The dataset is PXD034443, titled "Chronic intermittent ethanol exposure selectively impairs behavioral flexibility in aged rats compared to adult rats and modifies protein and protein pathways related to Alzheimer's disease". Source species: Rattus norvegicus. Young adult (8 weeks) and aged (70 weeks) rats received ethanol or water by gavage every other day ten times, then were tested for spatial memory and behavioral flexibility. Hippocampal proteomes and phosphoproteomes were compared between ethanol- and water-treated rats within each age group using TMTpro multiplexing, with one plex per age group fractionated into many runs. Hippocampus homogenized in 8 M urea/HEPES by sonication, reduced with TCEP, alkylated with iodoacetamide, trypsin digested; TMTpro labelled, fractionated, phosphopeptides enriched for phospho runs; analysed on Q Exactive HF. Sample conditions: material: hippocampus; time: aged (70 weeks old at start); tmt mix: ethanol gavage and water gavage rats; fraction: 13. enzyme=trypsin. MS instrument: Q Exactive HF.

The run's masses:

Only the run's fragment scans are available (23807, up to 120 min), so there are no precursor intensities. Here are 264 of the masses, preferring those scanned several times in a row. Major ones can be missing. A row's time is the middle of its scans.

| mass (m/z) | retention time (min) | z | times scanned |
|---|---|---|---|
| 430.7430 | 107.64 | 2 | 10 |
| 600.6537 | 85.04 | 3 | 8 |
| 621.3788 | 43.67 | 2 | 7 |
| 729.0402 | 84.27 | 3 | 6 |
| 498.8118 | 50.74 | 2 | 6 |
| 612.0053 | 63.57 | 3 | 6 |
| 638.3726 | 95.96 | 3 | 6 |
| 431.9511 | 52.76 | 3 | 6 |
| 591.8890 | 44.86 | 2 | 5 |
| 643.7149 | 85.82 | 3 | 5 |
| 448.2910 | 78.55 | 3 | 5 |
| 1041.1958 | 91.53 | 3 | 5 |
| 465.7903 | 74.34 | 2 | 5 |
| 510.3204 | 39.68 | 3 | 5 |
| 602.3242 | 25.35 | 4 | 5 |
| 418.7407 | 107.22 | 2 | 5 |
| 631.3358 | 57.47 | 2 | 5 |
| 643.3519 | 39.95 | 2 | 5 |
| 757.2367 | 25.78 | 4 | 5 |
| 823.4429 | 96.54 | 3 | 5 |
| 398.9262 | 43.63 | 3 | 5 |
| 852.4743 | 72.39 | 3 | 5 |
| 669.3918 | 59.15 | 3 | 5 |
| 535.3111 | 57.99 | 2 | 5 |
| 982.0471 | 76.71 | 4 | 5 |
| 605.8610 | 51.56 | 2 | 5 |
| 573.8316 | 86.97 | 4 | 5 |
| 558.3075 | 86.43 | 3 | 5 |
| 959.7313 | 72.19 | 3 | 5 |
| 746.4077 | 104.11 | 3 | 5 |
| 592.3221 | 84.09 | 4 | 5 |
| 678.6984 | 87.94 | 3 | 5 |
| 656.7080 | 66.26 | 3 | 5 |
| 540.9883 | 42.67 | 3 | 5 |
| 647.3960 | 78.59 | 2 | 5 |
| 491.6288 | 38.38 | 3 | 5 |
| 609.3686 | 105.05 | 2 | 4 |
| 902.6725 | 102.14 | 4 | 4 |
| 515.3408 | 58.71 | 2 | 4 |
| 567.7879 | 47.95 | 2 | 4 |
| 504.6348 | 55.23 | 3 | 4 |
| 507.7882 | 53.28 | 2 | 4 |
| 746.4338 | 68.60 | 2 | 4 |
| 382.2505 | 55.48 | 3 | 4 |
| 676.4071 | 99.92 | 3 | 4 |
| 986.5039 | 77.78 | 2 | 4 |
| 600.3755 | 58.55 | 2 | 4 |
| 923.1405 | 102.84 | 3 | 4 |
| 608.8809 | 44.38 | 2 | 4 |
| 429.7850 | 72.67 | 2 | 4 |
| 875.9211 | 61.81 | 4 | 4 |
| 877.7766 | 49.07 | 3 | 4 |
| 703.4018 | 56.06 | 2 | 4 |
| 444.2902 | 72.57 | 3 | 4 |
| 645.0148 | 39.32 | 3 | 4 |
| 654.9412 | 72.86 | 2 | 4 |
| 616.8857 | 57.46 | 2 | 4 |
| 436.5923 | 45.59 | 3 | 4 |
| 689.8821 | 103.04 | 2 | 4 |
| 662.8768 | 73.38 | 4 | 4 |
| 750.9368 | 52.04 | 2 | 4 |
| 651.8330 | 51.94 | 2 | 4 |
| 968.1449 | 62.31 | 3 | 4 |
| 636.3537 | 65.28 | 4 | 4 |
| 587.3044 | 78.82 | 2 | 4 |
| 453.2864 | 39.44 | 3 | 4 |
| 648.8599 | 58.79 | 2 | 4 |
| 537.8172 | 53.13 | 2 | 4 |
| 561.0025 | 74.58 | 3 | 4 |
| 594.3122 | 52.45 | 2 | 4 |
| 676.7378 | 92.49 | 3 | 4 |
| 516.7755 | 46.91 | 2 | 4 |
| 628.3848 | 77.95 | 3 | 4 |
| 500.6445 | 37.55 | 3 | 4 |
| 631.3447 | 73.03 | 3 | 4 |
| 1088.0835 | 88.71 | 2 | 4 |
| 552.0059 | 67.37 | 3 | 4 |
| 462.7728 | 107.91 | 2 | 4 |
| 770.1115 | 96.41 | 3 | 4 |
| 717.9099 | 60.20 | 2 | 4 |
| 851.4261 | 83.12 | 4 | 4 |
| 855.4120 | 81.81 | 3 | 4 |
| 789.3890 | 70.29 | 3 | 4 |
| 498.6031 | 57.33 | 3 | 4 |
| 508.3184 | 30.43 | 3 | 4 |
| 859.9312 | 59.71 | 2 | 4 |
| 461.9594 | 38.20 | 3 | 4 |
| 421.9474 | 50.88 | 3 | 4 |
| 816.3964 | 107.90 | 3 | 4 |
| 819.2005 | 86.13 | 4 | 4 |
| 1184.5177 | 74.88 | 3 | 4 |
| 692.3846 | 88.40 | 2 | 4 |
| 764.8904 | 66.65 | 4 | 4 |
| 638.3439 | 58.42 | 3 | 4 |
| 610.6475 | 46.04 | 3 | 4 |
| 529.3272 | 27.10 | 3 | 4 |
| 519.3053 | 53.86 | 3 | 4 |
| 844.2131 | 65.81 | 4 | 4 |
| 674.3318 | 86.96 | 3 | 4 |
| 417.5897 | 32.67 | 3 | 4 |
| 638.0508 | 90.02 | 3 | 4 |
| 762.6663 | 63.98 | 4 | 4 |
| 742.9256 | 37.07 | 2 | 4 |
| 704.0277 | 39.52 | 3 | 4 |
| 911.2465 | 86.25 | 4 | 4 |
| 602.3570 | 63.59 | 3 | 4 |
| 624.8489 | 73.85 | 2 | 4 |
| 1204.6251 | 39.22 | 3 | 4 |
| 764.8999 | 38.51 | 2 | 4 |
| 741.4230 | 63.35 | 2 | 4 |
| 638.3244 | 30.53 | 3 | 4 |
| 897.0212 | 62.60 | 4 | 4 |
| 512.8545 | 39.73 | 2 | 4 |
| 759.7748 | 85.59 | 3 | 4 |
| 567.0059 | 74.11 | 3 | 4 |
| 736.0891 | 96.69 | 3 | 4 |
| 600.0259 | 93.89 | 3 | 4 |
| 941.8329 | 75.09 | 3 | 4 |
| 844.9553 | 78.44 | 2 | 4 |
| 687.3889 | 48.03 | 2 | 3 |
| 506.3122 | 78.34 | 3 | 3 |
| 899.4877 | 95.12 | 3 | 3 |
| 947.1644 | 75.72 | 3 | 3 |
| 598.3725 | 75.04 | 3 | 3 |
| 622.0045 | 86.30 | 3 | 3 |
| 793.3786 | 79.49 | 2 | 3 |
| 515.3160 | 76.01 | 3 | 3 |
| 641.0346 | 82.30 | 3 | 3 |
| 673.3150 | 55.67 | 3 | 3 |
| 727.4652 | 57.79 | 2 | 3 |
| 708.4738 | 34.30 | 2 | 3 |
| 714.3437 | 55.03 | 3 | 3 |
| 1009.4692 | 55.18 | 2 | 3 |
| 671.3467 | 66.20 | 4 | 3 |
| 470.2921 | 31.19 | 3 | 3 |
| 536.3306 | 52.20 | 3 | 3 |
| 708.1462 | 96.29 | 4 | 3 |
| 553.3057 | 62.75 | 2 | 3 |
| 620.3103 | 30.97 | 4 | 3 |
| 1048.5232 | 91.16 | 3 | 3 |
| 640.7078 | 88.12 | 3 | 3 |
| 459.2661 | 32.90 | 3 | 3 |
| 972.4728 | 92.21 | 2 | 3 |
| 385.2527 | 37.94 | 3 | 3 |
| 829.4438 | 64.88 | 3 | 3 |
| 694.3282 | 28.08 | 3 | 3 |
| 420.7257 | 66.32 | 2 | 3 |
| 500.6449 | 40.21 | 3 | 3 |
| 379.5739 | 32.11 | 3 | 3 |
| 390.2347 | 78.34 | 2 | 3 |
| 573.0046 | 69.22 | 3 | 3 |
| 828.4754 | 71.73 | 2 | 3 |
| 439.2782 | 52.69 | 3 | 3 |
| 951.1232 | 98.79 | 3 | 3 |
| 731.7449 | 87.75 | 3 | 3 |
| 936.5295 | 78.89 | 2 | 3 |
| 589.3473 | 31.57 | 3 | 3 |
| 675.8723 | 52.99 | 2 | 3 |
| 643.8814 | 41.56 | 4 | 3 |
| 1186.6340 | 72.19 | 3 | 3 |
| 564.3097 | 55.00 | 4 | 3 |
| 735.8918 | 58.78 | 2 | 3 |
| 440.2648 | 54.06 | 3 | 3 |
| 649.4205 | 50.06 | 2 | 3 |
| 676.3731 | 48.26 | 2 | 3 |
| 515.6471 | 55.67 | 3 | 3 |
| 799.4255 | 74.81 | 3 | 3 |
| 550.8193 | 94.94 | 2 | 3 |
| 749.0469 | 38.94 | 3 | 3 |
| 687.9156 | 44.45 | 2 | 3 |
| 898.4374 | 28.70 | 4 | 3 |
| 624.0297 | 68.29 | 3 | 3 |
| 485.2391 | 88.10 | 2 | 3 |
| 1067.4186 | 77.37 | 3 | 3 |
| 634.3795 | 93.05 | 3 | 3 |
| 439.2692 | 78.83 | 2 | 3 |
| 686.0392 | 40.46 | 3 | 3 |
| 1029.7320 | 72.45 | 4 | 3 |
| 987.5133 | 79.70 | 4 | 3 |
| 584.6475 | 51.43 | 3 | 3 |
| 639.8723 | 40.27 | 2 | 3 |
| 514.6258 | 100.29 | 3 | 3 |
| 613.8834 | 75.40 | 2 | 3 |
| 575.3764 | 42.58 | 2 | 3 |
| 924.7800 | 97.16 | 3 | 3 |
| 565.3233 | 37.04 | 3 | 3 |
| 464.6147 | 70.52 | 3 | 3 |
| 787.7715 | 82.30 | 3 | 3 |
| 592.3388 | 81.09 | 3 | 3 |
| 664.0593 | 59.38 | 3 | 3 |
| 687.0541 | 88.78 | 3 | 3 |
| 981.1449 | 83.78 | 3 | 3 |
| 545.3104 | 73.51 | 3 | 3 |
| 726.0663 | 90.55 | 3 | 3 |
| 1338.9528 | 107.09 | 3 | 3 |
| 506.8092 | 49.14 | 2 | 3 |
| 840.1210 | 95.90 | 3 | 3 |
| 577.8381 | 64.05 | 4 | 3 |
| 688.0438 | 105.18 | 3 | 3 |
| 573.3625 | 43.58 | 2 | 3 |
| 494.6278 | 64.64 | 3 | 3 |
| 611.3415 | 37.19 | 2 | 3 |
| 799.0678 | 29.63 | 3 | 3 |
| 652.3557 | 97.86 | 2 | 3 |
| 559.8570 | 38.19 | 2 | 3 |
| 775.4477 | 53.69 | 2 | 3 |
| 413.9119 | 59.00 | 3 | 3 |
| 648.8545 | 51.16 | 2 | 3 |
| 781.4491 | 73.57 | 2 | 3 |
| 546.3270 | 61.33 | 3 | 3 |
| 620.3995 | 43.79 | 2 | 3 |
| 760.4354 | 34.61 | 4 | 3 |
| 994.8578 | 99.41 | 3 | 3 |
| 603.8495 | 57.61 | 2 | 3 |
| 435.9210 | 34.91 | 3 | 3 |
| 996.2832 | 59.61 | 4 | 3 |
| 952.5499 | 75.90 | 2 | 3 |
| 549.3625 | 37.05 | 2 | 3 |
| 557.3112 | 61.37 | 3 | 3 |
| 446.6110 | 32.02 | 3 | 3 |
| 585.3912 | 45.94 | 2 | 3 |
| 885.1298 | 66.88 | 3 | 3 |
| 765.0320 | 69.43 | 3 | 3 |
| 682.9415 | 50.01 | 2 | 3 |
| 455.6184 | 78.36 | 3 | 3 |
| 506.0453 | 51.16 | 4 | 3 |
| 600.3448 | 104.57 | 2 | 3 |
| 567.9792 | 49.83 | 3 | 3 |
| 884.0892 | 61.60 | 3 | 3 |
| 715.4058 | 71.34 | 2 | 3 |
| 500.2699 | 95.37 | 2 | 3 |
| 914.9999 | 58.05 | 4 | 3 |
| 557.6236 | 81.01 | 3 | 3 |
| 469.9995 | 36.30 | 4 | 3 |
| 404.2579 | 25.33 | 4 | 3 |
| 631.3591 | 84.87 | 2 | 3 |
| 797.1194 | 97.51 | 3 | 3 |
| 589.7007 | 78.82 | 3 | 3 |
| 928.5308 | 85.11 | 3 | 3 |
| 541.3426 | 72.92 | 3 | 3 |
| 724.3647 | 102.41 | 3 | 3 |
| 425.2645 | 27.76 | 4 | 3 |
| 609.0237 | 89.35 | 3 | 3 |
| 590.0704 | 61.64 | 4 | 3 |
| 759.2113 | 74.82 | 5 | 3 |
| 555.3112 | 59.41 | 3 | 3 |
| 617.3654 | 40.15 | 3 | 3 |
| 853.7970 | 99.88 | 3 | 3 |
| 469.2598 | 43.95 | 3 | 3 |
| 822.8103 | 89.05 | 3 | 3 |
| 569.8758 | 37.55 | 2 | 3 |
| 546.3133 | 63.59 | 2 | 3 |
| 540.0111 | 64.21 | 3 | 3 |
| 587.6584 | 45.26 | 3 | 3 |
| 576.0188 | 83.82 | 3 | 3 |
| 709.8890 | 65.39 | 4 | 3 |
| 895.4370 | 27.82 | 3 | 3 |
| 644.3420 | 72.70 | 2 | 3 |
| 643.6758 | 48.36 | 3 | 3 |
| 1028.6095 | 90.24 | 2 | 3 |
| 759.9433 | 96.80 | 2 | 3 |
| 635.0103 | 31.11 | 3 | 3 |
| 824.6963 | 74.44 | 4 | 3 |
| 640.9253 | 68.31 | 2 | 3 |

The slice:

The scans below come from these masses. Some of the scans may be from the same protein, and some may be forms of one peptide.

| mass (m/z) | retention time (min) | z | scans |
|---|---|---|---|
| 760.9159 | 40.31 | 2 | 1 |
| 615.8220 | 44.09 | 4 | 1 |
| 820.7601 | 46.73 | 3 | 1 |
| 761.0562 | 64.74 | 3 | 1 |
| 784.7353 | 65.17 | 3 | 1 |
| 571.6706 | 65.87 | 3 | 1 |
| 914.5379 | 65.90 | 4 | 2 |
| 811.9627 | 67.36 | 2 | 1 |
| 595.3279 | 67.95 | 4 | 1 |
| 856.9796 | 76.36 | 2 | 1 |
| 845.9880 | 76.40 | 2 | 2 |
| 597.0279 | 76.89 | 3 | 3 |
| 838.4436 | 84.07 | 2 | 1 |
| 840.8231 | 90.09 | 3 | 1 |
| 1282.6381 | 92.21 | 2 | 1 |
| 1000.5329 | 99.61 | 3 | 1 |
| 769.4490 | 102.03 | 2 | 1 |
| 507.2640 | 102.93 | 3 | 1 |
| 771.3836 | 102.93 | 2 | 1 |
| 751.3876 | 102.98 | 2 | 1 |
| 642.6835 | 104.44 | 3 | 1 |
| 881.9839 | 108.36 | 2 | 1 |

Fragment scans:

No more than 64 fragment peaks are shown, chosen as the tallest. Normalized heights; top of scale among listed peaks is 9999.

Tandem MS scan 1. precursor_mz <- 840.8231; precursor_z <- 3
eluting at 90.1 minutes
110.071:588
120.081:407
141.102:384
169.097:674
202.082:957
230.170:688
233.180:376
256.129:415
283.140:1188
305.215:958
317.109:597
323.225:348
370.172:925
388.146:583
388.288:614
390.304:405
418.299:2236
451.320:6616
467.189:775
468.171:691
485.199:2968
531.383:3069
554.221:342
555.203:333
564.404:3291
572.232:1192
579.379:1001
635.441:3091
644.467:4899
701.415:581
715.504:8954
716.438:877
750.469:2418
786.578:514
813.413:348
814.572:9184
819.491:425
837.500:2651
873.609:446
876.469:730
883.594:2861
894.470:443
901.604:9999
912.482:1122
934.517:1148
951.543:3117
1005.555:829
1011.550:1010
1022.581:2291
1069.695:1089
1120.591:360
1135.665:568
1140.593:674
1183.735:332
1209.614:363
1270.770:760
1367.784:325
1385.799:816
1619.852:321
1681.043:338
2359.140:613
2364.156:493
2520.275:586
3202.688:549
Ion assignments: 451.320 (y1 +K(+304.21)) | 564.404 (y2 +L) | 635.441 (y3 +A) | 750.469 (y4 +D) | 837.500 (y5 +S) | 951.543 (y6 +N) | 1022.581 (y7 +A) | 1135.665 (y8 +L) | 1619.852 (y13) | 418.299 (b1 +(+304.21)-L) | 531.383 (b2 +I) | 644.467 (b3 +L) | 715.504 (b4 +A) | 814.572 (b5 +V) | 901.604 (b6 +S) | 1069.695 (b8 +PA) | 1183.735 (b9 +N) | 1270.770 (b10 +S) | 1385.799 (b11 +D) | 819.491 (y5-H2O) | 934.517 (y6-NH3) | 1005.555 (y7-NH3) | 894.470 (y15-H2O++) | 883.594 (b6-H2O) | 1367.784 (b11-H2O) | 390.304 (a1) | 786.578 (a5) | 873.609 (a6) | 141.102 (internal PA-CO) | 169.097 (internal PA) | 202.082 (internal NS) | 256.129 (internal SPA) | 283.140 (internal PAN) | 317.109 (internal NSD) | 370.172 (internal SPAN) | 388.146 (internal ANSD) | 485.199 (internal PANSD) | 305.215 (intact tag)
Best candidate: (+304.21)-LILAVSPANSDLANSDALK(+304.21)
P(correct): 99%
Could also be: -

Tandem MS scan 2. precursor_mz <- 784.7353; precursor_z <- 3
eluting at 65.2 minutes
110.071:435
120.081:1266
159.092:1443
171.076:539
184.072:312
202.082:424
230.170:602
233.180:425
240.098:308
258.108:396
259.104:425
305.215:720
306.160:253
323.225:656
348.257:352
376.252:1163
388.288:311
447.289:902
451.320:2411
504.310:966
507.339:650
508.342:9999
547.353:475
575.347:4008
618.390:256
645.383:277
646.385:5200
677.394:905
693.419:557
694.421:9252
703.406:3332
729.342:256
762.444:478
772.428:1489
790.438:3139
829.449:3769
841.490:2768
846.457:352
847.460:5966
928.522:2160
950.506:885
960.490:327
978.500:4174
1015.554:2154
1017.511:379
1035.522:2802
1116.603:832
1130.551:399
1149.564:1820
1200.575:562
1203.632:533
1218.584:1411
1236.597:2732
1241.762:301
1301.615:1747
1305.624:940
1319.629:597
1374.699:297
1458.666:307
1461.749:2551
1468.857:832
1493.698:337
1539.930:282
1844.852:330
Ion assignments: 451.320 (y1 +K(+304.21)) | 508.342 (y2 +G) | 694.421 (y3 +W) | 841.490 (y4 +F) | 928.522 (y5 +S) | 1015.554 (y6 +S) | 1116.603 (y7 +T) | 1203.632 (y8 +S) | 1374.699 (y10 +GN) | 376.252 (b1 +(+304.21)-A) | 447.289 (b2 +A) | 504.310 (b3 +G) | 575.347 (b4 +A) | 646.385 (b5 +A) | 703.406 (b6 +G) | 790.438 (b7 +S) | 847.460 (b8 +G) | 978.500 (b9 +M) | 1035.522 (b10 +G) | 1149.564 (b11 +N) | 1236.597 (b12 +S) | 1844.852 (b17) | 677.394 (y3-NH3) | 772.428 (b7-H2O) | 829.449 (b8-H2O) | 960.490 (b9-H2O) | 1017.511 (b10-H2O) | 1218.584 (b12-H2O) | 1319.629 (b13-H2O) | 1493.698 (b15-H2O) | 348.257 (a1) | 547.353 (a4) | 618.390 (a5) | 762.444 (a7) | 950.506 (a9) | 184.072 (internal NS-H2O) | 202.082 (internal NS) | 259.104 (internal GNS) | 120.081 (imm F) | 159.092 (imm W) | 305.215 (intact tag)
Best candidate: (+304.21)-AAGAAGSGMGNSTSSFWGK(+304.21)
P(correct): 99%
Could also be: -

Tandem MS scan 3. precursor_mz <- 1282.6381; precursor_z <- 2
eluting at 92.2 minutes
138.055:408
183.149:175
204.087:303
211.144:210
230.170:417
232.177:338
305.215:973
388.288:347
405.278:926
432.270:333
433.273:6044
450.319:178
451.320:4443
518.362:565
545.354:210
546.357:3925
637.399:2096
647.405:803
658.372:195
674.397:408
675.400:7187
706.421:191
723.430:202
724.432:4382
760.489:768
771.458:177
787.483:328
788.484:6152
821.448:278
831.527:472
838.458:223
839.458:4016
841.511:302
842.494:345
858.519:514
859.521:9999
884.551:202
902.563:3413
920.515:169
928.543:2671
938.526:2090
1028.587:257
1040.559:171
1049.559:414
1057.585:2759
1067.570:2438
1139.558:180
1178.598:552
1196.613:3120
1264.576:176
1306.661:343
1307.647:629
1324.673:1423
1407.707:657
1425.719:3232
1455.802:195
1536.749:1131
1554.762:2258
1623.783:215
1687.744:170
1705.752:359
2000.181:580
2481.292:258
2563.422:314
Ion assignments: 451.320 (y1 +K(+304.21)) | 637.399 (y2 +W) | 724.432 (y3 +S) | 839.458 (y4 +D) | 938.526 (y5 +V) | 1067.570 (y6 +E) | 1196.613 (y7 +E) | 1324.673 (y8 +Q) | 1425.719 (y9 +T) | 1554.762 (y10 +E) | 1705.752 (y11 +C(+47.98)) | 433.273 (b1 +(+304.21)-Q) | 546.357 (b2 +L) | 675.400 (b3 +E) | 788.484 (b4 +L) | 859.521 (b5 +A) | 1139.558 (b7 +C(+47.98)E) | 706.421 (y3-H2O) | 821.448 (y4-H2O) | 920.515 (y5-H2O) | 1049.559 (y6-H2O) | 1178.598 (y7-H2O) | 1306.661 (y8-H2O) | 1307.647 (y8-NH3) | 1407.707 (y9-H2O) | 1536.749 (y10-H2O) | 1687.744 (y11-H2O) | 658.372 (b3-NH3) | 771.458 (b4-NH3) | 841.511 (b5-H2O) | 842.494 (b5-NH3) | 405.278 (a1) | 518.362 (a2) | 647.405 (a3) | 760.489 (a4) | 831.527 (a5) | 305.215 (intact tag)
Best candidate: (+304.21)-QLELAC(+47.98)ETQEEVDSWK(+304.21)
P(correct): 90%
Could also be: -

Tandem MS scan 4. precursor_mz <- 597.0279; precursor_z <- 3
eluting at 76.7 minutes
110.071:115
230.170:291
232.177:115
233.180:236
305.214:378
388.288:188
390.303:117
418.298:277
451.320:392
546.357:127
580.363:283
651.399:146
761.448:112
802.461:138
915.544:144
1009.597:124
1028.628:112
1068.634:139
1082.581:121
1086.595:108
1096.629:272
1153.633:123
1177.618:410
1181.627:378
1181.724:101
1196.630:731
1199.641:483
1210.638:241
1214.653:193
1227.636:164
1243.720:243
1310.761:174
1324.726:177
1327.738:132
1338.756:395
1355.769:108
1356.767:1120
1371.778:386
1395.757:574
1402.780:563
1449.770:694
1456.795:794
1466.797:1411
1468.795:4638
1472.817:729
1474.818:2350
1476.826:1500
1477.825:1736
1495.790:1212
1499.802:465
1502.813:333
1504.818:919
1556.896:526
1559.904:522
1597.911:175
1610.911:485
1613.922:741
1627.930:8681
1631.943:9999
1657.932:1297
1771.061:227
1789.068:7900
Ion assignments: no assignments
Best candidate: unidentified

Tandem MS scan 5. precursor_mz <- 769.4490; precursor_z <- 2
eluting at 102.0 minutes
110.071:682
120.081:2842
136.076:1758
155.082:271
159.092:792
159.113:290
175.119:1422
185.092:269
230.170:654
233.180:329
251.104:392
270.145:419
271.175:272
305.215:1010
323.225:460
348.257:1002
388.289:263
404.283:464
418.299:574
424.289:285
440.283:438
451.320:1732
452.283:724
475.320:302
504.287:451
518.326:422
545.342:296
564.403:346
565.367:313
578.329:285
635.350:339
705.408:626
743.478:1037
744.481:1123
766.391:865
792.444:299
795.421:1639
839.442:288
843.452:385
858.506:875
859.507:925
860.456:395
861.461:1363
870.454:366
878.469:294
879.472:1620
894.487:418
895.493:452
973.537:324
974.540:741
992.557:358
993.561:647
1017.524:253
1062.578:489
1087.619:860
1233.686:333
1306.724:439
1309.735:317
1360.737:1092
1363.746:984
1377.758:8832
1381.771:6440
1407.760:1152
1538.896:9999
Ion assignments: 175.119 (y1 +R) | 545.342 (y5) | 743.478 (y7 +VV) | 858.506 (y8 +D) | 973.537 (y9 +D) | 452.283 (b1 +(+304.21)-F) | 565.367 (b2 +I) | 795.421 (b4 +DD) | 894.487 (b5 +V) | 993.561 (b6 +V) | 271.175 (y2-NH3) | 1062.578 (b7-H2O) | 424.289 (a1) | 120.081 (imm F) | 305.215 (intact tag) | 859.507 (y8 M+1) | 895.493 (b5 M+1)
Best candidate: (+304.21)-FIDDVVSAVLR
P(correct): 99%
Could also be: -

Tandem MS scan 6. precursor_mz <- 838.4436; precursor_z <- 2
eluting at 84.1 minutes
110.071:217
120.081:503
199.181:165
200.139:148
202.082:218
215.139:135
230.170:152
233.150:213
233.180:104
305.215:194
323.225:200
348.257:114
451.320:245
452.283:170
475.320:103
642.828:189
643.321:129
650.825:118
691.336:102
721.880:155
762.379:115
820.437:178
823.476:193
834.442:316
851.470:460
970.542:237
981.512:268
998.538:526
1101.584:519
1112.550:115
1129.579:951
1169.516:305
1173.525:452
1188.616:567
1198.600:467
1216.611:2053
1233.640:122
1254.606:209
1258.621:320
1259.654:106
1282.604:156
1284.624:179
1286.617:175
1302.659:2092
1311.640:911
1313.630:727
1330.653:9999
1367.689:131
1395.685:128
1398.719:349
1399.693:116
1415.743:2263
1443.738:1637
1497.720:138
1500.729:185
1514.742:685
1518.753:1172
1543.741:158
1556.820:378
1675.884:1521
Ion assignments: 233.150 (y2 +LT) | 851.470 (b4) | 998.538 (b5 +F) | 1129.579 (b6 +M) | 1216.611 (b7 +S) | 1330.653 (b8 +N) | 1443.738 (b9 +I) | 1556.820 (b10 +L) | 215.139 (y2-H2O) | 834.442 (b4-NH3) | 981.512 (b5-NH3) | 1112.550 (b6-NH3) | 1198.600 (b7-H2O) | 1313.630 (b8-NH3) | 823.476 (a4) | 970.542 (a5) | 1101.584 (a6) | 1188.616 (a7) | 1302.659 (a8) | 1415.743 (a9) | 1675.884 (p) | 202.082 (internal SN) | 120.081 (imm F) | 305.215 (intact tag)
Best candidate: (+304.21)-RFNEFMSNILT
P(correct): 99%
Could also be: -

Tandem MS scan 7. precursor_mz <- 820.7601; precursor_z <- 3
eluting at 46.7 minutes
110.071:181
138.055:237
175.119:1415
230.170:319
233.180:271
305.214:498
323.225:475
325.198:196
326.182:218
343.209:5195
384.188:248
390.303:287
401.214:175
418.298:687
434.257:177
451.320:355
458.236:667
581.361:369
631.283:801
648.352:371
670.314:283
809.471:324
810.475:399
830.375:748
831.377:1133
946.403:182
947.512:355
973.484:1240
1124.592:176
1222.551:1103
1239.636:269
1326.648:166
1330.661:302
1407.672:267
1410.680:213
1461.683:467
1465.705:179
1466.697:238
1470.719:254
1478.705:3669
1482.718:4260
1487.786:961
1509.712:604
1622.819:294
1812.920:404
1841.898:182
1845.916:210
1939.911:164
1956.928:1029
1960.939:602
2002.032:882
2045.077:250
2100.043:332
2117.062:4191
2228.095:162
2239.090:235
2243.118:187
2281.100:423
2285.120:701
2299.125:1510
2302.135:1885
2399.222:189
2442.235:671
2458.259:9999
Ion assignments: 175.119 (y1 +R) | 343.209 (y3 +PA) | 458.236 (y4 +D) | 670.314 (y6 +PD) | 973.484 (y8 +FR) | 1812.920 (y12) | 434.257 (b1 +(+304.21)-E) | 648.352 (b3 +VD) | 1487.786 (b7) | 325.198 (y3-H2O) | 326.182 (y3-NH3) | 2100.043 (b12-H2O) | 305.214 (intact tag)
Best candidate: (+304.21)-EVDEYK(+304.21)N(+0.98)FRPDDPAR
P(correct): 99%
Could also be: -

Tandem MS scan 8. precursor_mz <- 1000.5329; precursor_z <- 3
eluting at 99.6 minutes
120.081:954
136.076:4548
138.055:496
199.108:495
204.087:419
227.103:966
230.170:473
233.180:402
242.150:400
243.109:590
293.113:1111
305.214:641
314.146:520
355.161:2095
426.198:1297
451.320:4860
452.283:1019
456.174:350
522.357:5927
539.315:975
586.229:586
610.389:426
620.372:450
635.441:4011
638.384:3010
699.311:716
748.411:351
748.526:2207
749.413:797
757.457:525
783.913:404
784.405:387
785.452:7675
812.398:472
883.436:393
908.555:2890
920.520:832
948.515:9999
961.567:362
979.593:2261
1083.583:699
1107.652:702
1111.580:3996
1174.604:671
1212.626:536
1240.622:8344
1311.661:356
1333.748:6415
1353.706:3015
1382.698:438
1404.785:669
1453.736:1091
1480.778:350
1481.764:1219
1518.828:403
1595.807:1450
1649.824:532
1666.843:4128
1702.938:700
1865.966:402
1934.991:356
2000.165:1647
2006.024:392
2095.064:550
Ion assignments: 451.320 (y1 +K(+304.21)) | 522.357 (y2 +A) | 635.441 (y3 +L) | 748.526 (y4 +L) | 908.555 (y5 +C(+57.02)) | 979.593 (y6 +A) | 1107.652 (y7 +Q) | 1333.748 (y9 +PE) | 1404.785 (y10 +A) | 1518.828 (y11 +N) | 452.283 (b1 +(+304.21)-F) | 539.315 (b2 +S) | 638.384 (b3 +V) | 785.452 (b4 +F) | 948.515 (b5 +Y) | 1111.580 (b6 +Y) | 1240.622 (b7 +E) | 1353.706 (b8 +I) | 1481.764 (b9 +Q) | 1595.807 (b10 +N) | 1666.843 (b11 +A) | 620.372 (b3-H2O) | 1649.824 (b11-NH3) | 610.389 (a3) | 757.457 (a4) | 920.520 (a5) | 1083.583 (a6) | 1212.626 (a7) | 199.108 (internal PE-CO) | 227.103 (internal PE) | 242.150 (internal IQ) | 243.109 (internal QN) | 293.113 (internal YE) | 314.146 (internal QNA) | 355.161 (internal PEQ) | 426.198 (internal APEQ) | 456.174 (internal YYE) | 586.229 (internal PEQAC(+57.02)) | 699.311 (internal PEQAC(+57.02)L) | 120.081 (imm F) | 136.076 (imm Y) | 305.214 (intact tag)
Best candidate: (+304.21)-FSVFYYEIQNAPEQAC(+57.02)LLAK(+304.21)
P(correct): 99%
Could also be: -

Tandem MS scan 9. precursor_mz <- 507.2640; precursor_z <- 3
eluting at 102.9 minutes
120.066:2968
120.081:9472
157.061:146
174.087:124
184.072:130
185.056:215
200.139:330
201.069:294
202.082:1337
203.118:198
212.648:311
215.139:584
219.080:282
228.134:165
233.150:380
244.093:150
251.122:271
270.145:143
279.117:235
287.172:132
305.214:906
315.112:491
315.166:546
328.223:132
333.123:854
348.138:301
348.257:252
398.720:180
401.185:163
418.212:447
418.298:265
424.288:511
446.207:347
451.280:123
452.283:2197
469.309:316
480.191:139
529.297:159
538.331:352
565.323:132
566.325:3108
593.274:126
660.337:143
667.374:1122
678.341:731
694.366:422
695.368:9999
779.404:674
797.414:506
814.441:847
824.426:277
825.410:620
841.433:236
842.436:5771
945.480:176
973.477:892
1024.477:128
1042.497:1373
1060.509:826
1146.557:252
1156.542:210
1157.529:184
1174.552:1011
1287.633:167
Against scan 6, this peptide measures about 156.10 Da lighter. Recurring here: that scan's y2. Shifted by that mass: that scan's b4 to 695.368 (b3 here), b5 to 842.436 (b4 here), b6 to 973.477 (b5 here), b7 to 1060.509 (b6 here), b8 to 1174.552 (b7 here).
Ion assignments: 120.066 (y1 +T) | 233.150 (y2 +L) | 825.410 (y7) | 452.283 (b1 +(+304.21)-F) | 566.325 (b2 +N) | 695.368 (b3 +E) | 842.436 (b4 +F) | 973.477 (b5 +M) | 1060.509 (b6 +S) | 1174.552 (b7 +N) | 1287.633 (b8 +I) | 215.139 (y2-H2O) | 328.223 (y3-H2O) | 529.297 (y5-H2O) | 660.337 (y6-H2O) | 824.426 (b4-H2O) | 1042.497 (b6-H2O) | 1156.542 (b7-H2O) | 1157.529 (b7-NH3) | 424.288 (a1) | 538.331 (a2) | 667.374 (a3) | 814.441 (a4) | 945.480 (a5) | 1146.557 (a7) | 174.087 (internal SN-CO) | 184.072 (internal SN-H2O) | 200.139 (internal NI-CO) | 201.069 (internal MS-H2O) | 202.082 (internal SN) | 219.080 (internal MS) | 228.134 (internal NI) | 244.093 (internal NE) | 251.122 (internal FM-CO) | 279.117 (internal FM) | 315.112 (internal MSN-H2O) | 315.166 (internal SNI) | 333.123 (internal MSN) | 446.207 (internal MSNI) | 480.191 (internal FMSN) | 120.081 (imm F) | 305.214 (intact tag)
Best candidate: (+304.21)-FNEFMSNILT
P(correct): 99%
Could also be: -

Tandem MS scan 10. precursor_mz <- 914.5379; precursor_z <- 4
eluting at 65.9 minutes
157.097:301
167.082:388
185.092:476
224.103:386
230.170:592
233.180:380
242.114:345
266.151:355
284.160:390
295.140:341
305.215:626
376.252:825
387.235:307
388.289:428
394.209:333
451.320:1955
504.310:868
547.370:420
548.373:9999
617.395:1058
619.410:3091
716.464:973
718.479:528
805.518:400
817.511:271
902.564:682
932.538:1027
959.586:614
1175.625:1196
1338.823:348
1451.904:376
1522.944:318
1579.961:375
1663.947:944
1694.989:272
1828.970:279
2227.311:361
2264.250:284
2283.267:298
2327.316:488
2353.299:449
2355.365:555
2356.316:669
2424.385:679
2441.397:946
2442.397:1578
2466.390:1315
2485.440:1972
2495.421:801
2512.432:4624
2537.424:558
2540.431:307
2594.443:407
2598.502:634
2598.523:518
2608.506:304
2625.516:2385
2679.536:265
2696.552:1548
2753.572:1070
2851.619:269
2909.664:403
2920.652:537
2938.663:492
Ion assignments: no assignments
Best candidate: unidentified

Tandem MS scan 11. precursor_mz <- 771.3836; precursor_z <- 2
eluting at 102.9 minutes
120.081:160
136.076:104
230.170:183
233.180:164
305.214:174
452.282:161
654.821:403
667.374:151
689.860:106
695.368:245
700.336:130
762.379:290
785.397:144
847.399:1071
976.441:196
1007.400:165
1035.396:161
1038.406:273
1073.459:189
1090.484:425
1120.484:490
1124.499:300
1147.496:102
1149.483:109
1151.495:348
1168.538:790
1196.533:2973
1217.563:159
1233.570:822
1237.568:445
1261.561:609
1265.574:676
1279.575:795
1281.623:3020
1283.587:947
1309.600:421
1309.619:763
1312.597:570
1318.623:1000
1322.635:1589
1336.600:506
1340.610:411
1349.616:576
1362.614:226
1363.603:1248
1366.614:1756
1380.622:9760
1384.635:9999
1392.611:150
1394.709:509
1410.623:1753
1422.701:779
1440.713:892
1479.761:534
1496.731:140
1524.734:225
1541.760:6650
Ion assignments: no assignments
Best candidate: unknown

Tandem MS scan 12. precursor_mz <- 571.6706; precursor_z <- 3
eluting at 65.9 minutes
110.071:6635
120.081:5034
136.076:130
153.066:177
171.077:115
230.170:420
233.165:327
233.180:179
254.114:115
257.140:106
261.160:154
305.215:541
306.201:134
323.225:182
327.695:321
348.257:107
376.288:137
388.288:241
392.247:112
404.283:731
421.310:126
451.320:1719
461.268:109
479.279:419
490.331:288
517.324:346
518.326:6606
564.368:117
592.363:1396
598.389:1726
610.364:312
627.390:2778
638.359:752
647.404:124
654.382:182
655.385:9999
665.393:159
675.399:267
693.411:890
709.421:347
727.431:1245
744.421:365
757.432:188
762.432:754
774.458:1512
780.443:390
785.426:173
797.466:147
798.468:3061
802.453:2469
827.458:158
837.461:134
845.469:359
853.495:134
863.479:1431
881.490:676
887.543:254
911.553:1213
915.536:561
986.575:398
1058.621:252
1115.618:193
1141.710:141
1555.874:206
Ion assignments: 451.320 (y1 +K(+304.21)) | 598.389 (y2 +F) | 727.431 (y3 +E) | 798.468 (y4 +A) | 911.553 (y5 +I) | 1058.621 (y6 +F) | 404.283 (b1 +(+304.21)-V) | 518.326 (b2 +N) | 655.385 (b3 +H) | 802.453 (b4 +F) | 915.536 (b5 +I) | 986.575 (b6 +A) | 1115.618 (b7 +E) | 709.421 (y3-H2O) | 638.359 (b3-NH3) | 785.426 (b4-NH3) | 376.288 (a1) | 490.331 (a2) | 627.390 (a3) | 774.458 (a4) | 887.543 (a5) | 233.165 (internal FI-CO) | 261.160 (internal FI) | 110.071 (imm H) | 120.081 (imm F) | 305.215 (intact tag)
Best candidate: (+304.21)-VNHFIAEFK(+304.21)
P(correct): 99%
Could also be: -

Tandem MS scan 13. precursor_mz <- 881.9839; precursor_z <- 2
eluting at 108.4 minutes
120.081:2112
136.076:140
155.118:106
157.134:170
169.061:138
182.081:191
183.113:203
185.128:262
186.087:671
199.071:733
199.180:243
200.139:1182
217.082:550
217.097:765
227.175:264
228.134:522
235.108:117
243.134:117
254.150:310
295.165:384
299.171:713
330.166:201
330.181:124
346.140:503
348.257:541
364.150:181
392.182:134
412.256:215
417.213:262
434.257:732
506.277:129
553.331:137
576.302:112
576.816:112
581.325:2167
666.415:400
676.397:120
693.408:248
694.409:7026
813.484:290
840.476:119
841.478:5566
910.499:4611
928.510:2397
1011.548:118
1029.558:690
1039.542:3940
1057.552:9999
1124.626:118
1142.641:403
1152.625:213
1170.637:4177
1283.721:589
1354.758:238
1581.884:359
Ion assignments: 182.081 (y1 +Y) | 295.165 (y2 +L) | 434.257 (b1 +(+304.21)-E) | 581.325 (b2 +F) | 694.409 (b3 +I) | 841.478 (b4 +F) | 928.510 (b5 +S) | 1057.552 (b6 +E) | 1170.637 (b7 +L) | 1283.721 (b8 +L) | 1354.758 (b9 +A) | 1581.884 (b11 +NL) | 392.182 (y3-NH3) | 576.302 (y5-NH3) | 676.397 (b3-H2O) | 910.499 (b5-H2O) | 1039.542 (b6-H2O) | 1152.625 (b7-H2O) | 553.331 (a2) | 666.415 (a3) | 813.484 (a4) | 1029.558 (a6) | 1142.641 (a7) | 157.134 (internal LA-CO) | 185.128 (internal LA) | 186.087 (internal AN) | 199.071 (internal SE-H2O) | 199.180 (internal LL-CO) | 200.139 (internal NL-CO) | 217.082 (internal SE) | 217.097 (internal FS-H2O) | 227.175 (internal LL) | 228.134 (internal NL) | 235.108 (internal FS) | 243.134 (internal EL) | 299.171 (internal LAN) | 330.166 (internal SEL) | 346.140 (internal FSE-H2O) | 364.150 (internal FSE) | 412.256 (internal LLAN) | 120.081 (imm F) | 136.076 (imm Y)
Best candidate: (+304.21)-EFIFSELLANLY
P(correct): 99%
Could also be: -

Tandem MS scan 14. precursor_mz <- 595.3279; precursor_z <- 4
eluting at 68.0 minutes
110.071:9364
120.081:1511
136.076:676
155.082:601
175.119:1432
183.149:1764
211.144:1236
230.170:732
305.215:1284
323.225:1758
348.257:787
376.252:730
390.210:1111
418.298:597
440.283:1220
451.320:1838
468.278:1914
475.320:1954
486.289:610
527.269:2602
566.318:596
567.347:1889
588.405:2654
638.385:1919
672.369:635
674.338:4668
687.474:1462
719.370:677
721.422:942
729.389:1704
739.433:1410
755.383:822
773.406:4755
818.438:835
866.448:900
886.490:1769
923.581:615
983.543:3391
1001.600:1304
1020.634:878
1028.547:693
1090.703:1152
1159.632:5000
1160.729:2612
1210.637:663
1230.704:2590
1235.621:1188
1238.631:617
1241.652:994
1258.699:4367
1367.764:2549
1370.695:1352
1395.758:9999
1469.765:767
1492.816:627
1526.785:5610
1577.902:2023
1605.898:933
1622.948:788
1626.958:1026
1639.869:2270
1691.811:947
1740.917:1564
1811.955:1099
Ion assignments: 175.119 (y1 +R) | 390.210 (y3 +TN) | 527.269 (y4 +H) | 674.338 (y5 +F) | 773.406 (y6 +V) | 886.490 (y7 +L) | 983.543 (y8 +P) | 1370.695 (y11 +E(+21.98)VH) | 1469.765 (y12 +V) | 1526.785 (y13 +G) | 1639.869 (y14 +L) | 1740.917 (y15 +T) | 1811.955 (y16 +A) | 468.278 (b1 +(+304.21)-Y) | 567.347 (b2 +V) | 638.385 (b3 +A) | 739.433 (b4 +T) | 1159.632 (b8) | 1258.699 (b9 +V) | 1395.758 (b10 +H) | 1492.816 (b11 +P) | 1605.898 (b12 +L) | 721.422 (b4-H2O) | 440.283 (a1) | 1230.704 (a9) | 1367.764 (a10) | 1577.902 (a12) | 183.149 (internal PL-CO) | 211.144 (internal PL) | 110.071 (imm H) | 120.081 (imm F) | 136.076 (imm Y) | 305.215 (intact tag)
Best candidate: (+304.21)-YVATLGVEVHPLVFHTNR + a sodium ion in place of a proton (+21.982 Da) (site open)
P(correct): 90%
Could also be: -

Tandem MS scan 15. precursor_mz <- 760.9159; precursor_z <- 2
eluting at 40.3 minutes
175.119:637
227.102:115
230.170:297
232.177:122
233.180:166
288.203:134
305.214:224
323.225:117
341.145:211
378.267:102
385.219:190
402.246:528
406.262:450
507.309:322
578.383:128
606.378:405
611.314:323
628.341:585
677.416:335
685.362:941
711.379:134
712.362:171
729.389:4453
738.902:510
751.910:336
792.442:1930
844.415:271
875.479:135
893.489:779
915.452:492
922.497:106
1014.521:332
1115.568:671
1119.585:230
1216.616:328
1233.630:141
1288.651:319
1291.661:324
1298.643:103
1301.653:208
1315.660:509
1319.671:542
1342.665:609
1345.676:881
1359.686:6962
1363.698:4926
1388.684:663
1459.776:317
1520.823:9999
Ion assignments: 175.119 (y1 +R) | 288.203 (y2 +L) | 402.246 (y3 +N) | 628.341 (y5 +PE) | 729.389 (y6 +T) | 844.415 (y7 +D) | 915.452 (y8 +A) | 1014.521 (y9 +V) | 1115.568 (y10 +T) | 406.262 (b1 +(+304.21)-T) | 507.309 (b2 +T) | 606.378 (b3 +V) | 677.416 (b4 +A) | 792.442 (b5 +D) | 893.489 (b6 +T) | 1119.585 (b8 +PE) | 1233.630 (b9 +N) | 385.219 (y3-NH3) | 611.314 (y5-NH3) | 711.379 (y6-H2O) | 712.362 (y6-NH3) | 875.479 (b6-H2O) | 378.267 (a1) | 578.383 (a3) | 751.910 (p-H2O++) | 1520.823 (p) | 341.145 (internal PEN) | 305.214 (intact tag)
Best candidate: (+304.21)-TTVADTPENLR
P(correct): 99%
Could also be: -

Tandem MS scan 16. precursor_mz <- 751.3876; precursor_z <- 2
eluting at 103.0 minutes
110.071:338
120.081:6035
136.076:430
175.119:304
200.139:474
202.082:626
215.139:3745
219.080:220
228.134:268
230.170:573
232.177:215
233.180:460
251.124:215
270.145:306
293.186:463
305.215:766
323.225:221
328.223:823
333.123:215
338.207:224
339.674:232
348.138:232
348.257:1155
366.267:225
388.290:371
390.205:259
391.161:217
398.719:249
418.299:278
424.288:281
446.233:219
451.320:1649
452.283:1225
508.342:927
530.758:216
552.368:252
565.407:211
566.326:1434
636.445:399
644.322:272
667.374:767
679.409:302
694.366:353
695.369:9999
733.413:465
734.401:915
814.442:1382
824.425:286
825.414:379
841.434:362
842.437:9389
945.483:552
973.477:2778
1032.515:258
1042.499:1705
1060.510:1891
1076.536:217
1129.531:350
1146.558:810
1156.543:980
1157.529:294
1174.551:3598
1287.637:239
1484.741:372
Relative to scan 9, the neutral mass is about 18.01 Da lighter. Shared peaks include that scan's b1, b2, b3, b4, b5, b6, b7 and b8. Moved by the same mass: that scan's y2 to 215.139.
Ion assignments: 215.139 (y2 +LT(-18.01)) | 328.223 (y3 +I) | 452.283 (b1 +(+304.21)-F) | 566.326 (b2 +N) | 695.369 (b3 +E) | 842.437 (b4 +F) | 973.477 (b5 +M) | 1060.510 (b6 +S) | 1174.551 (b7 +N) | 1287.637 (b8 +I) | 824.425 (b4-H2O) | 825.414 (b4-NH3) | 1042.499 (b6-H2O) | 1156.543 (b7-H2O) | 1157.529 (b7-NH3) | 424.288 (a1) | 667.374 (a3) | 814.442 (a4) | 945.483 (a5) | 1032.515 (a6) | 1146.558 (a7) | 200.139 (internal NI-CO) | 202.082 (internal SN) | 219.080 (internal MS) | 228.134 (internal NI) | 333.123 (internal MSN) | 391.161 (internal NEF) | 120.081 (imm F) | 305.215 (intact tag)
Best candidate: (+304.21)-FNEFMSNILT(-18.01)
P(correct): 90%
Could also be: -

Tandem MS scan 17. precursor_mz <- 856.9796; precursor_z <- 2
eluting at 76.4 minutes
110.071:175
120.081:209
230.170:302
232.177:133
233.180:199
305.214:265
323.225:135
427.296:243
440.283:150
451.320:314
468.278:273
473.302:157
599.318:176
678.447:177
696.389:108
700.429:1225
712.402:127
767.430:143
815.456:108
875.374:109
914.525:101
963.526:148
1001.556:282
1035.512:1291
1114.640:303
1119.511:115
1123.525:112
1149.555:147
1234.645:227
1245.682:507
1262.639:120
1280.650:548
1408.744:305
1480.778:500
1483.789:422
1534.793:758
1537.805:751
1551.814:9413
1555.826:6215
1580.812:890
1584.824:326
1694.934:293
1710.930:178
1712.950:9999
Ion assignments: 451.320 (y1 +K(+304.21)) | 678.447 (y3 +NL) | 815.456 (y4 +D(+21.98)) | 914.525 (y5 +V) | 1001.556 (y6 +S) | 1114.640 (y7 +L) | 1245.682 (y8 +M) | 468.278 (b1 +(+304.21)-Y) | 599.318 (b2 +M) | 712.402 (b3 +L) | 1035.512 (b6 +SVD(+21.98)) | 1149.555 (b7 +N) | 1262.639 (b8 +L) | 440.283 (a1) | 1234.645 (a8) | 1712.950 (p) | 305.214 (intact tag)
Best candidate: (+304.21)-YMLSVDNLK(+304.21) with a sodium ion in place of a proton (+21.982 Da); the site is not settled
P(correct): 40%
Could also be: -

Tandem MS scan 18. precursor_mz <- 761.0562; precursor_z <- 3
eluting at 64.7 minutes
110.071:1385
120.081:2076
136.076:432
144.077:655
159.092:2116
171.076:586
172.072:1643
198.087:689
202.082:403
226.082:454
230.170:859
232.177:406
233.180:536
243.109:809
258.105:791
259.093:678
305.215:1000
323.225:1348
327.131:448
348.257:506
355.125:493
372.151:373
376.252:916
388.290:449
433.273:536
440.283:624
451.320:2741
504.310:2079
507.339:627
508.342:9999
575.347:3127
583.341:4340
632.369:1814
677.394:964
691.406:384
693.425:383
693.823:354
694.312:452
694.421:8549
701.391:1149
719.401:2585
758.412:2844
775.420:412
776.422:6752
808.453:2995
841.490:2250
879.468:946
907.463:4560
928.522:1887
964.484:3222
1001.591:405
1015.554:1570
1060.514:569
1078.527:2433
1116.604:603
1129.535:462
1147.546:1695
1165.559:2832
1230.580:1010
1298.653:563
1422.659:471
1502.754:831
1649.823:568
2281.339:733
Compared with scan 2, the neutral mass is about 71.04 Da lighter. The peaks in common include that scan's b1, y1, y2, y3, y4, y5, y6 and y7. Shifted by that mass: that scan's b3 to 433.273 (b2 here), b4 to 504.310 (b3 here), b5 to 575.347 (b4 here), b6 to 632.369 (b5 here), b7 to 719.401 (b6 here).
Ion assignments: 451.320 (y1 +K(+304.21)) | 508.342 (y2 +G) | 694.421 (y3 +W) | 841.490 (y4 +F) | 928.522 (y5 +S) | 1015.554 (y6 +S) | 1116.604 (y7 +T) | 376.252 (b1 +(+304.21)-A) | 433.273 (b2 +G) | 504.310 (b3 +A) | 575.347 (b4 +A) | 632.369 (b5 +G) | 719.401 (b6 +S) | 776.422 (b7 +G) | 907.463 (b8 +M) | 964.484 (b9 +G) | 1078.527 (b10 +N) | 1165.559 (b11 +S) | 677.394 (y3-NH3) | 701.391 (b6-H2O) | 758.412 (b7-H2O) | 1060.514 (b10-H2O) | 1147.546 (b11-H2O) | 1422.659 (b14-H2O) | 348.257 (a1) | 691.406 (a6) | 879.468 (a8) | 144.077 (internal GN-CO) | 172.072 (internal GN) | 202.082 (internal NS) | 120.081 (imm F) | 159.092 (imm W) | 305.215 (intact tag)
Best candidate: (+304.21)-AGAAGSGMGNSTSSFWGK(+304.21)
P(correct): 99%
Could also be: -

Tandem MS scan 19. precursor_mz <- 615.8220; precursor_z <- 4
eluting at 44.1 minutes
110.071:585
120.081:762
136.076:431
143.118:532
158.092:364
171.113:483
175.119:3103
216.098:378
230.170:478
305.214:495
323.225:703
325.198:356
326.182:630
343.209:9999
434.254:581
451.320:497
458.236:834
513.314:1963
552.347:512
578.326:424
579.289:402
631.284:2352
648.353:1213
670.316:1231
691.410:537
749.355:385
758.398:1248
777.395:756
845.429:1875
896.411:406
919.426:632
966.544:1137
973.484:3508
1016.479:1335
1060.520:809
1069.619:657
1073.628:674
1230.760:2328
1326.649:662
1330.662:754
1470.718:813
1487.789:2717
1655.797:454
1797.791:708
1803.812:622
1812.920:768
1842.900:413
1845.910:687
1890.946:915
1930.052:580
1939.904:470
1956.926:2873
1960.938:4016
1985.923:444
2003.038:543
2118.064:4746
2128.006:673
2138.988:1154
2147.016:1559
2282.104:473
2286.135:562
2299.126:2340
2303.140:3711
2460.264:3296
The same neutral mass as scan 7, at another charge, but 3 min earlier. Shared peaks include scan 7's b3, b7, y1, y3, y4, y6, y8 and y12.
Ion assignments: 175.119 (y1 +R) | 343.209 (y3 +PA) | 458.236 (y4 +D) | 670.316 (y6 +PD) | 973.484 (y8 +FR) | 1812.920 (y12) | 434.254 (b1 +(+304.21)-E) | 648.353 (b3 +VD) | 777.395 (b4 +E) | 1487.789 (b7 +YK(+304.21)N(+0.98)) | 2003.038 (b11) | 2118.064 (b12 +D) | 2286.135 (b14 +PA) | 158.092 (y1-NH3) | 325.198 (y3-H2O) | 326.182 (y3-NH3) | 2460.264 (p) | 120.081 (imm F) | 136.076 (imm Y) | 305.214 (intact tag)
Best candidate: (+304.21)-EVDEYK(+304.21)N(+0.98)FRPDDPAR
P(correct): 99%
Could also be: -

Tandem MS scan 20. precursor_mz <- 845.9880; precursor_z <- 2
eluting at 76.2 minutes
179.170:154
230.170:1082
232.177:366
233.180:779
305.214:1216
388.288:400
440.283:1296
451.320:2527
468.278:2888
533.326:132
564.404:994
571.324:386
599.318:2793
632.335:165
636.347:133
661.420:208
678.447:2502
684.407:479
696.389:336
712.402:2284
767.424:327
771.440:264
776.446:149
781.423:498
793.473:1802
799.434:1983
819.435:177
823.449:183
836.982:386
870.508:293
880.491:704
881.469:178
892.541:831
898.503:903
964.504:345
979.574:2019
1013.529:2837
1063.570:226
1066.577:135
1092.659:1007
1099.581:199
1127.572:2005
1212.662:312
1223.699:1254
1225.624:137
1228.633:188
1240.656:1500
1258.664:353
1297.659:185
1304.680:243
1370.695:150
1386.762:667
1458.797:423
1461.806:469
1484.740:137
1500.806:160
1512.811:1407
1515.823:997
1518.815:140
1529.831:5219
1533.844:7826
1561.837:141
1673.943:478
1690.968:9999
Ion assignments: 451.320 (y1 +K(+304.21)) | 564.404 (y2 +L) | 678.447 (y3 +N) | 793.473 (y4 +D) | 892.541 (y5 +V) | 979.574 (y6 +S) | 1092.659 (y7 +L) | 1223.699 (y8 +M) | 468.278 (b1 +(+304.21)-Y) | 599.318 (b2 +M) | 712.402 (b3 +L) | 799.434 (b4 +S) | 898.503 (b5 +V) | 1013.529 (b6 +D) | 1127.572 (b7 +N) | 1240.656 (b8 +L) | 661.420 (y3-NH3) | 776.446 (y4-NH3) | 781.423 (b4-H2O) | 880.491 (b5-H2O) | 440.283 (a1) | 571.324 (a2) | 684.407 (a3) | 771.440 (a4) | 870.508 (a5) | 1099.581 (a7) | 1212.662 (a8) | 836.982 (p-H2O++) | 1690.968 (p) | 305.214 (intact tag)
Best candidate: (+304.21)-YMLSVDNLK(+304.21)
P(correct): 99%
Could also be: -

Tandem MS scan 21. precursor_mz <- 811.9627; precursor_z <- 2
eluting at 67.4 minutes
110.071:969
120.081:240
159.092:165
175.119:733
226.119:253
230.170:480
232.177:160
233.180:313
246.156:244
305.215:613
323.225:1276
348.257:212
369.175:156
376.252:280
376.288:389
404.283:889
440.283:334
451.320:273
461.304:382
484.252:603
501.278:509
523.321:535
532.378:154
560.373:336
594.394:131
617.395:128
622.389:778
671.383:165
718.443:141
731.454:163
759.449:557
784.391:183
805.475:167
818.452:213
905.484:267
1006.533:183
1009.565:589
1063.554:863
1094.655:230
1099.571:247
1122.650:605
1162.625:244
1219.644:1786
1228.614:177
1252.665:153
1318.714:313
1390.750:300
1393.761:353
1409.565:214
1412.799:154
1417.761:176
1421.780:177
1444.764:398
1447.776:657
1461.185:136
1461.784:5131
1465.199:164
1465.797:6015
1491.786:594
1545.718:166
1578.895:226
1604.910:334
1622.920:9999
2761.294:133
Ion assignments: 175.119 (y1 +R) | 501.278 (y4 +PQT) | 671.383 (y6 +GL) | 818.452 (y7 +F) | 905.484 (y8 +S) | 1006.533 (y9 +T) | 1063.554 (y10 +G) | 1162.625 (y11 +V) | 1219.644 (y12 +G) | 404.283 (b1 +(+304.21)-V) | 461.304 (b2 +G) | 560.373 (b3 +V) | 617.395 (b4 +G) | 718.443 (b5 +T) | 805.475 (b6 +S) | 1009.565 (b8 +FG) | 1122.650 (b9 +L) | 484.252 (y4-NH3) | 376.288 (a1) | 532.378 (a3) | 1094.655 (a9) | 1622.920 (p) | 120.081 (imm F) | 305.215 (intact tag)
Best candidate: (+304.21)-VGVGTSFGLPQTR
P(correct): 99%
Could also be: -

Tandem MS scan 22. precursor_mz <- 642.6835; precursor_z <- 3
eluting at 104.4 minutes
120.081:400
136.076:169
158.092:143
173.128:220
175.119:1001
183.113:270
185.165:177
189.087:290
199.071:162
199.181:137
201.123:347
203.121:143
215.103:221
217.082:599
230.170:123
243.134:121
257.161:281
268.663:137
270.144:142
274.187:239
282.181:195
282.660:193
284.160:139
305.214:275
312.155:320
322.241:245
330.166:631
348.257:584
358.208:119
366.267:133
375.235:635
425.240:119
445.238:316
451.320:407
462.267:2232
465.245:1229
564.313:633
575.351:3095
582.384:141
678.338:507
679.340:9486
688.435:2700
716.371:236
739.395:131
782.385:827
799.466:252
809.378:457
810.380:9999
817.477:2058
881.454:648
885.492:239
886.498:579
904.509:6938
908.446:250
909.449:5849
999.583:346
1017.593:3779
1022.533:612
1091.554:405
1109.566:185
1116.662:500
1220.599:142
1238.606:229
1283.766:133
Ion assignments: 175.119 (y1 +R) | 274.187 (y2 +V) | 375.235 (y3 +T) | 462.267 (y4 +S) | 575.351 (y5 +I) | 688.435 (y6 +L) | 817.477 (y7 +E) | 904.509 (y8 +S) | 1017.593 (y9 +I) | 1116.662 (y10 +V) | 465.245 (b1 +(+304.21)-C(+57.02)) | 564.313 (b2 +V) | 679.340 (b3 +D) | 810.380 (b4 +M) | 909.449 (b5 +V) | 1022.533 (b6 +I) | 1109.566 (b7 +S) | 1238.606 (b8 +E) | 158.092 (y1-NH3) | 257.161 (y2-NH3) | 358.208 (y3-NH3) | 445.238 (y4-NH3) | 799.466 (y7-H2O) | 886.498 (y8-H2O) | 999.583 (y9-H2O) | 1091.554 (b7-H2O) | 1220.599 (b8-H2O) | 782.385 (a4) | 881.454 (a5) | 173.128 (internal IS-CO) | 183.113 (internal IS-H2O) | 189.087 (internal ST) | 199.071 (internal SE-H2O) | 201.123 (internal IS) | 215.103 (internal VD) | 217.082 (internal SE) | 243.134 (internal EL) | 312.155 (internal ISE-H2O) | 330.166 (internal ISE) | 305.214 (intact tag)
Best candidate: (+304.21)-C(+57.02)VDMVISELISTVR
P(correct): 99%
Could also be: -

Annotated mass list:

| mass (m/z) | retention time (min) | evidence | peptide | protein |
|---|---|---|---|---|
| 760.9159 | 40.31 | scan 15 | (+304.21)-TTVADTPENLR | Nebl |
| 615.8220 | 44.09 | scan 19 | (+304.21)-EVDEYK(+304.21)N(+0.98)FRPDDPAR | Dnm1 |
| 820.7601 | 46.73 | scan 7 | (+304.21)-EVDEYK(+304.21)N(+0.98)FRPDDPAR | Dnm1 |
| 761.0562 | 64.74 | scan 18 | (+304.21)-AGAAGSGMGNSTSSFWGK(+304.21) | Glrx2 |
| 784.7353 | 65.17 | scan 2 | (+304.21)-AAGAAGSGMGNSTSSFWGK(+304.21) | Glrx2 |
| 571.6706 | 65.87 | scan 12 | (+304.21)-VNHFIAEFK(+304.21) | Hspa8 |
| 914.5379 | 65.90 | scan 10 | no label | - |
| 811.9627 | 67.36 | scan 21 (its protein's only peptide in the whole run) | (+304.21)-VGVGTSFGLPQTR | Lrba (rests on one peptide) |
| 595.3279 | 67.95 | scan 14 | (+304.21)-YVATLGVEVHPLVFHTNR, carrying a sodium ion in place of a proton (+21.982 Da) at an undetermined site | Ran |
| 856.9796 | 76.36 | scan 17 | (+304.21)-YMLSVDNLK(+304.21) and a sodium ion in place of a proton (+21.982 Da), position not fixed by the fragments (only a guess) | Dnm1, if the peptide is right |
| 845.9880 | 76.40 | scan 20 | (+304.21)-YMLSVDNLK(+304.21) | Dnm1 |
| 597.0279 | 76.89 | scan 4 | no label | - |
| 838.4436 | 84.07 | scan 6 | (+304.21)-RFNEFMSNILT | Pip4k2b |
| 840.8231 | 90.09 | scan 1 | (+304.21)-LILAVSPANSDLANSDALK(+304.21) | Dnm1 |
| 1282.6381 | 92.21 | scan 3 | (+304.21)-QLELAC(+47.98)ETQEEVDSWK(+304.21) | Dnm1 |
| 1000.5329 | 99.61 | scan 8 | (+304.21)-FSVFYYEIQNAPEQAC(+57.02)LLAK(+304.21) | Ywhah |
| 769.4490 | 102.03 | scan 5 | (+304.21)-FIDDVVSAVLR | Pcyox1l |
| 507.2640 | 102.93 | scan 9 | (+304.21)-FNEFMSNILT | Pip4k2b |
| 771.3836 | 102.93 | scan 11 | no label | - |
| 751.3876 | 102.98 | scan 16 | (+304.21)-FNEFMSNILT(-18.01) | Pip4k2b |
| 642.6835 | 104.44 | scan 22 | (+304.21)-C(+57.02)VDMVISELISTVR | a variant or close relative of Dnm1 |
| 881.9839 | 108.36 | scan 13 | (+304.21)-EFIFSELLANLY | Dnm1 |

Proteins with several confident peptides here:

- Scans 1, 3, 7, 13, 19, 20 and 22: 6 peptides of Dynamin-1 (Dnm1, P21575) or of its close relatives. Scan 17 may belong here too.
- Scans 2 and 18: 2 peptides of Glutaredoxin-2, mitochondrial (Glrx2, Q6AXW1). These scans cover residues 26-44 of its 157 residues.
- Scans 6, 9 and 16: 2 peptides of Phosphatidylinositol 5-phosphate 4-kinase type-2 beta (Pip4k2b, O88377). These scans cover residues 406-416 of its 416 residues.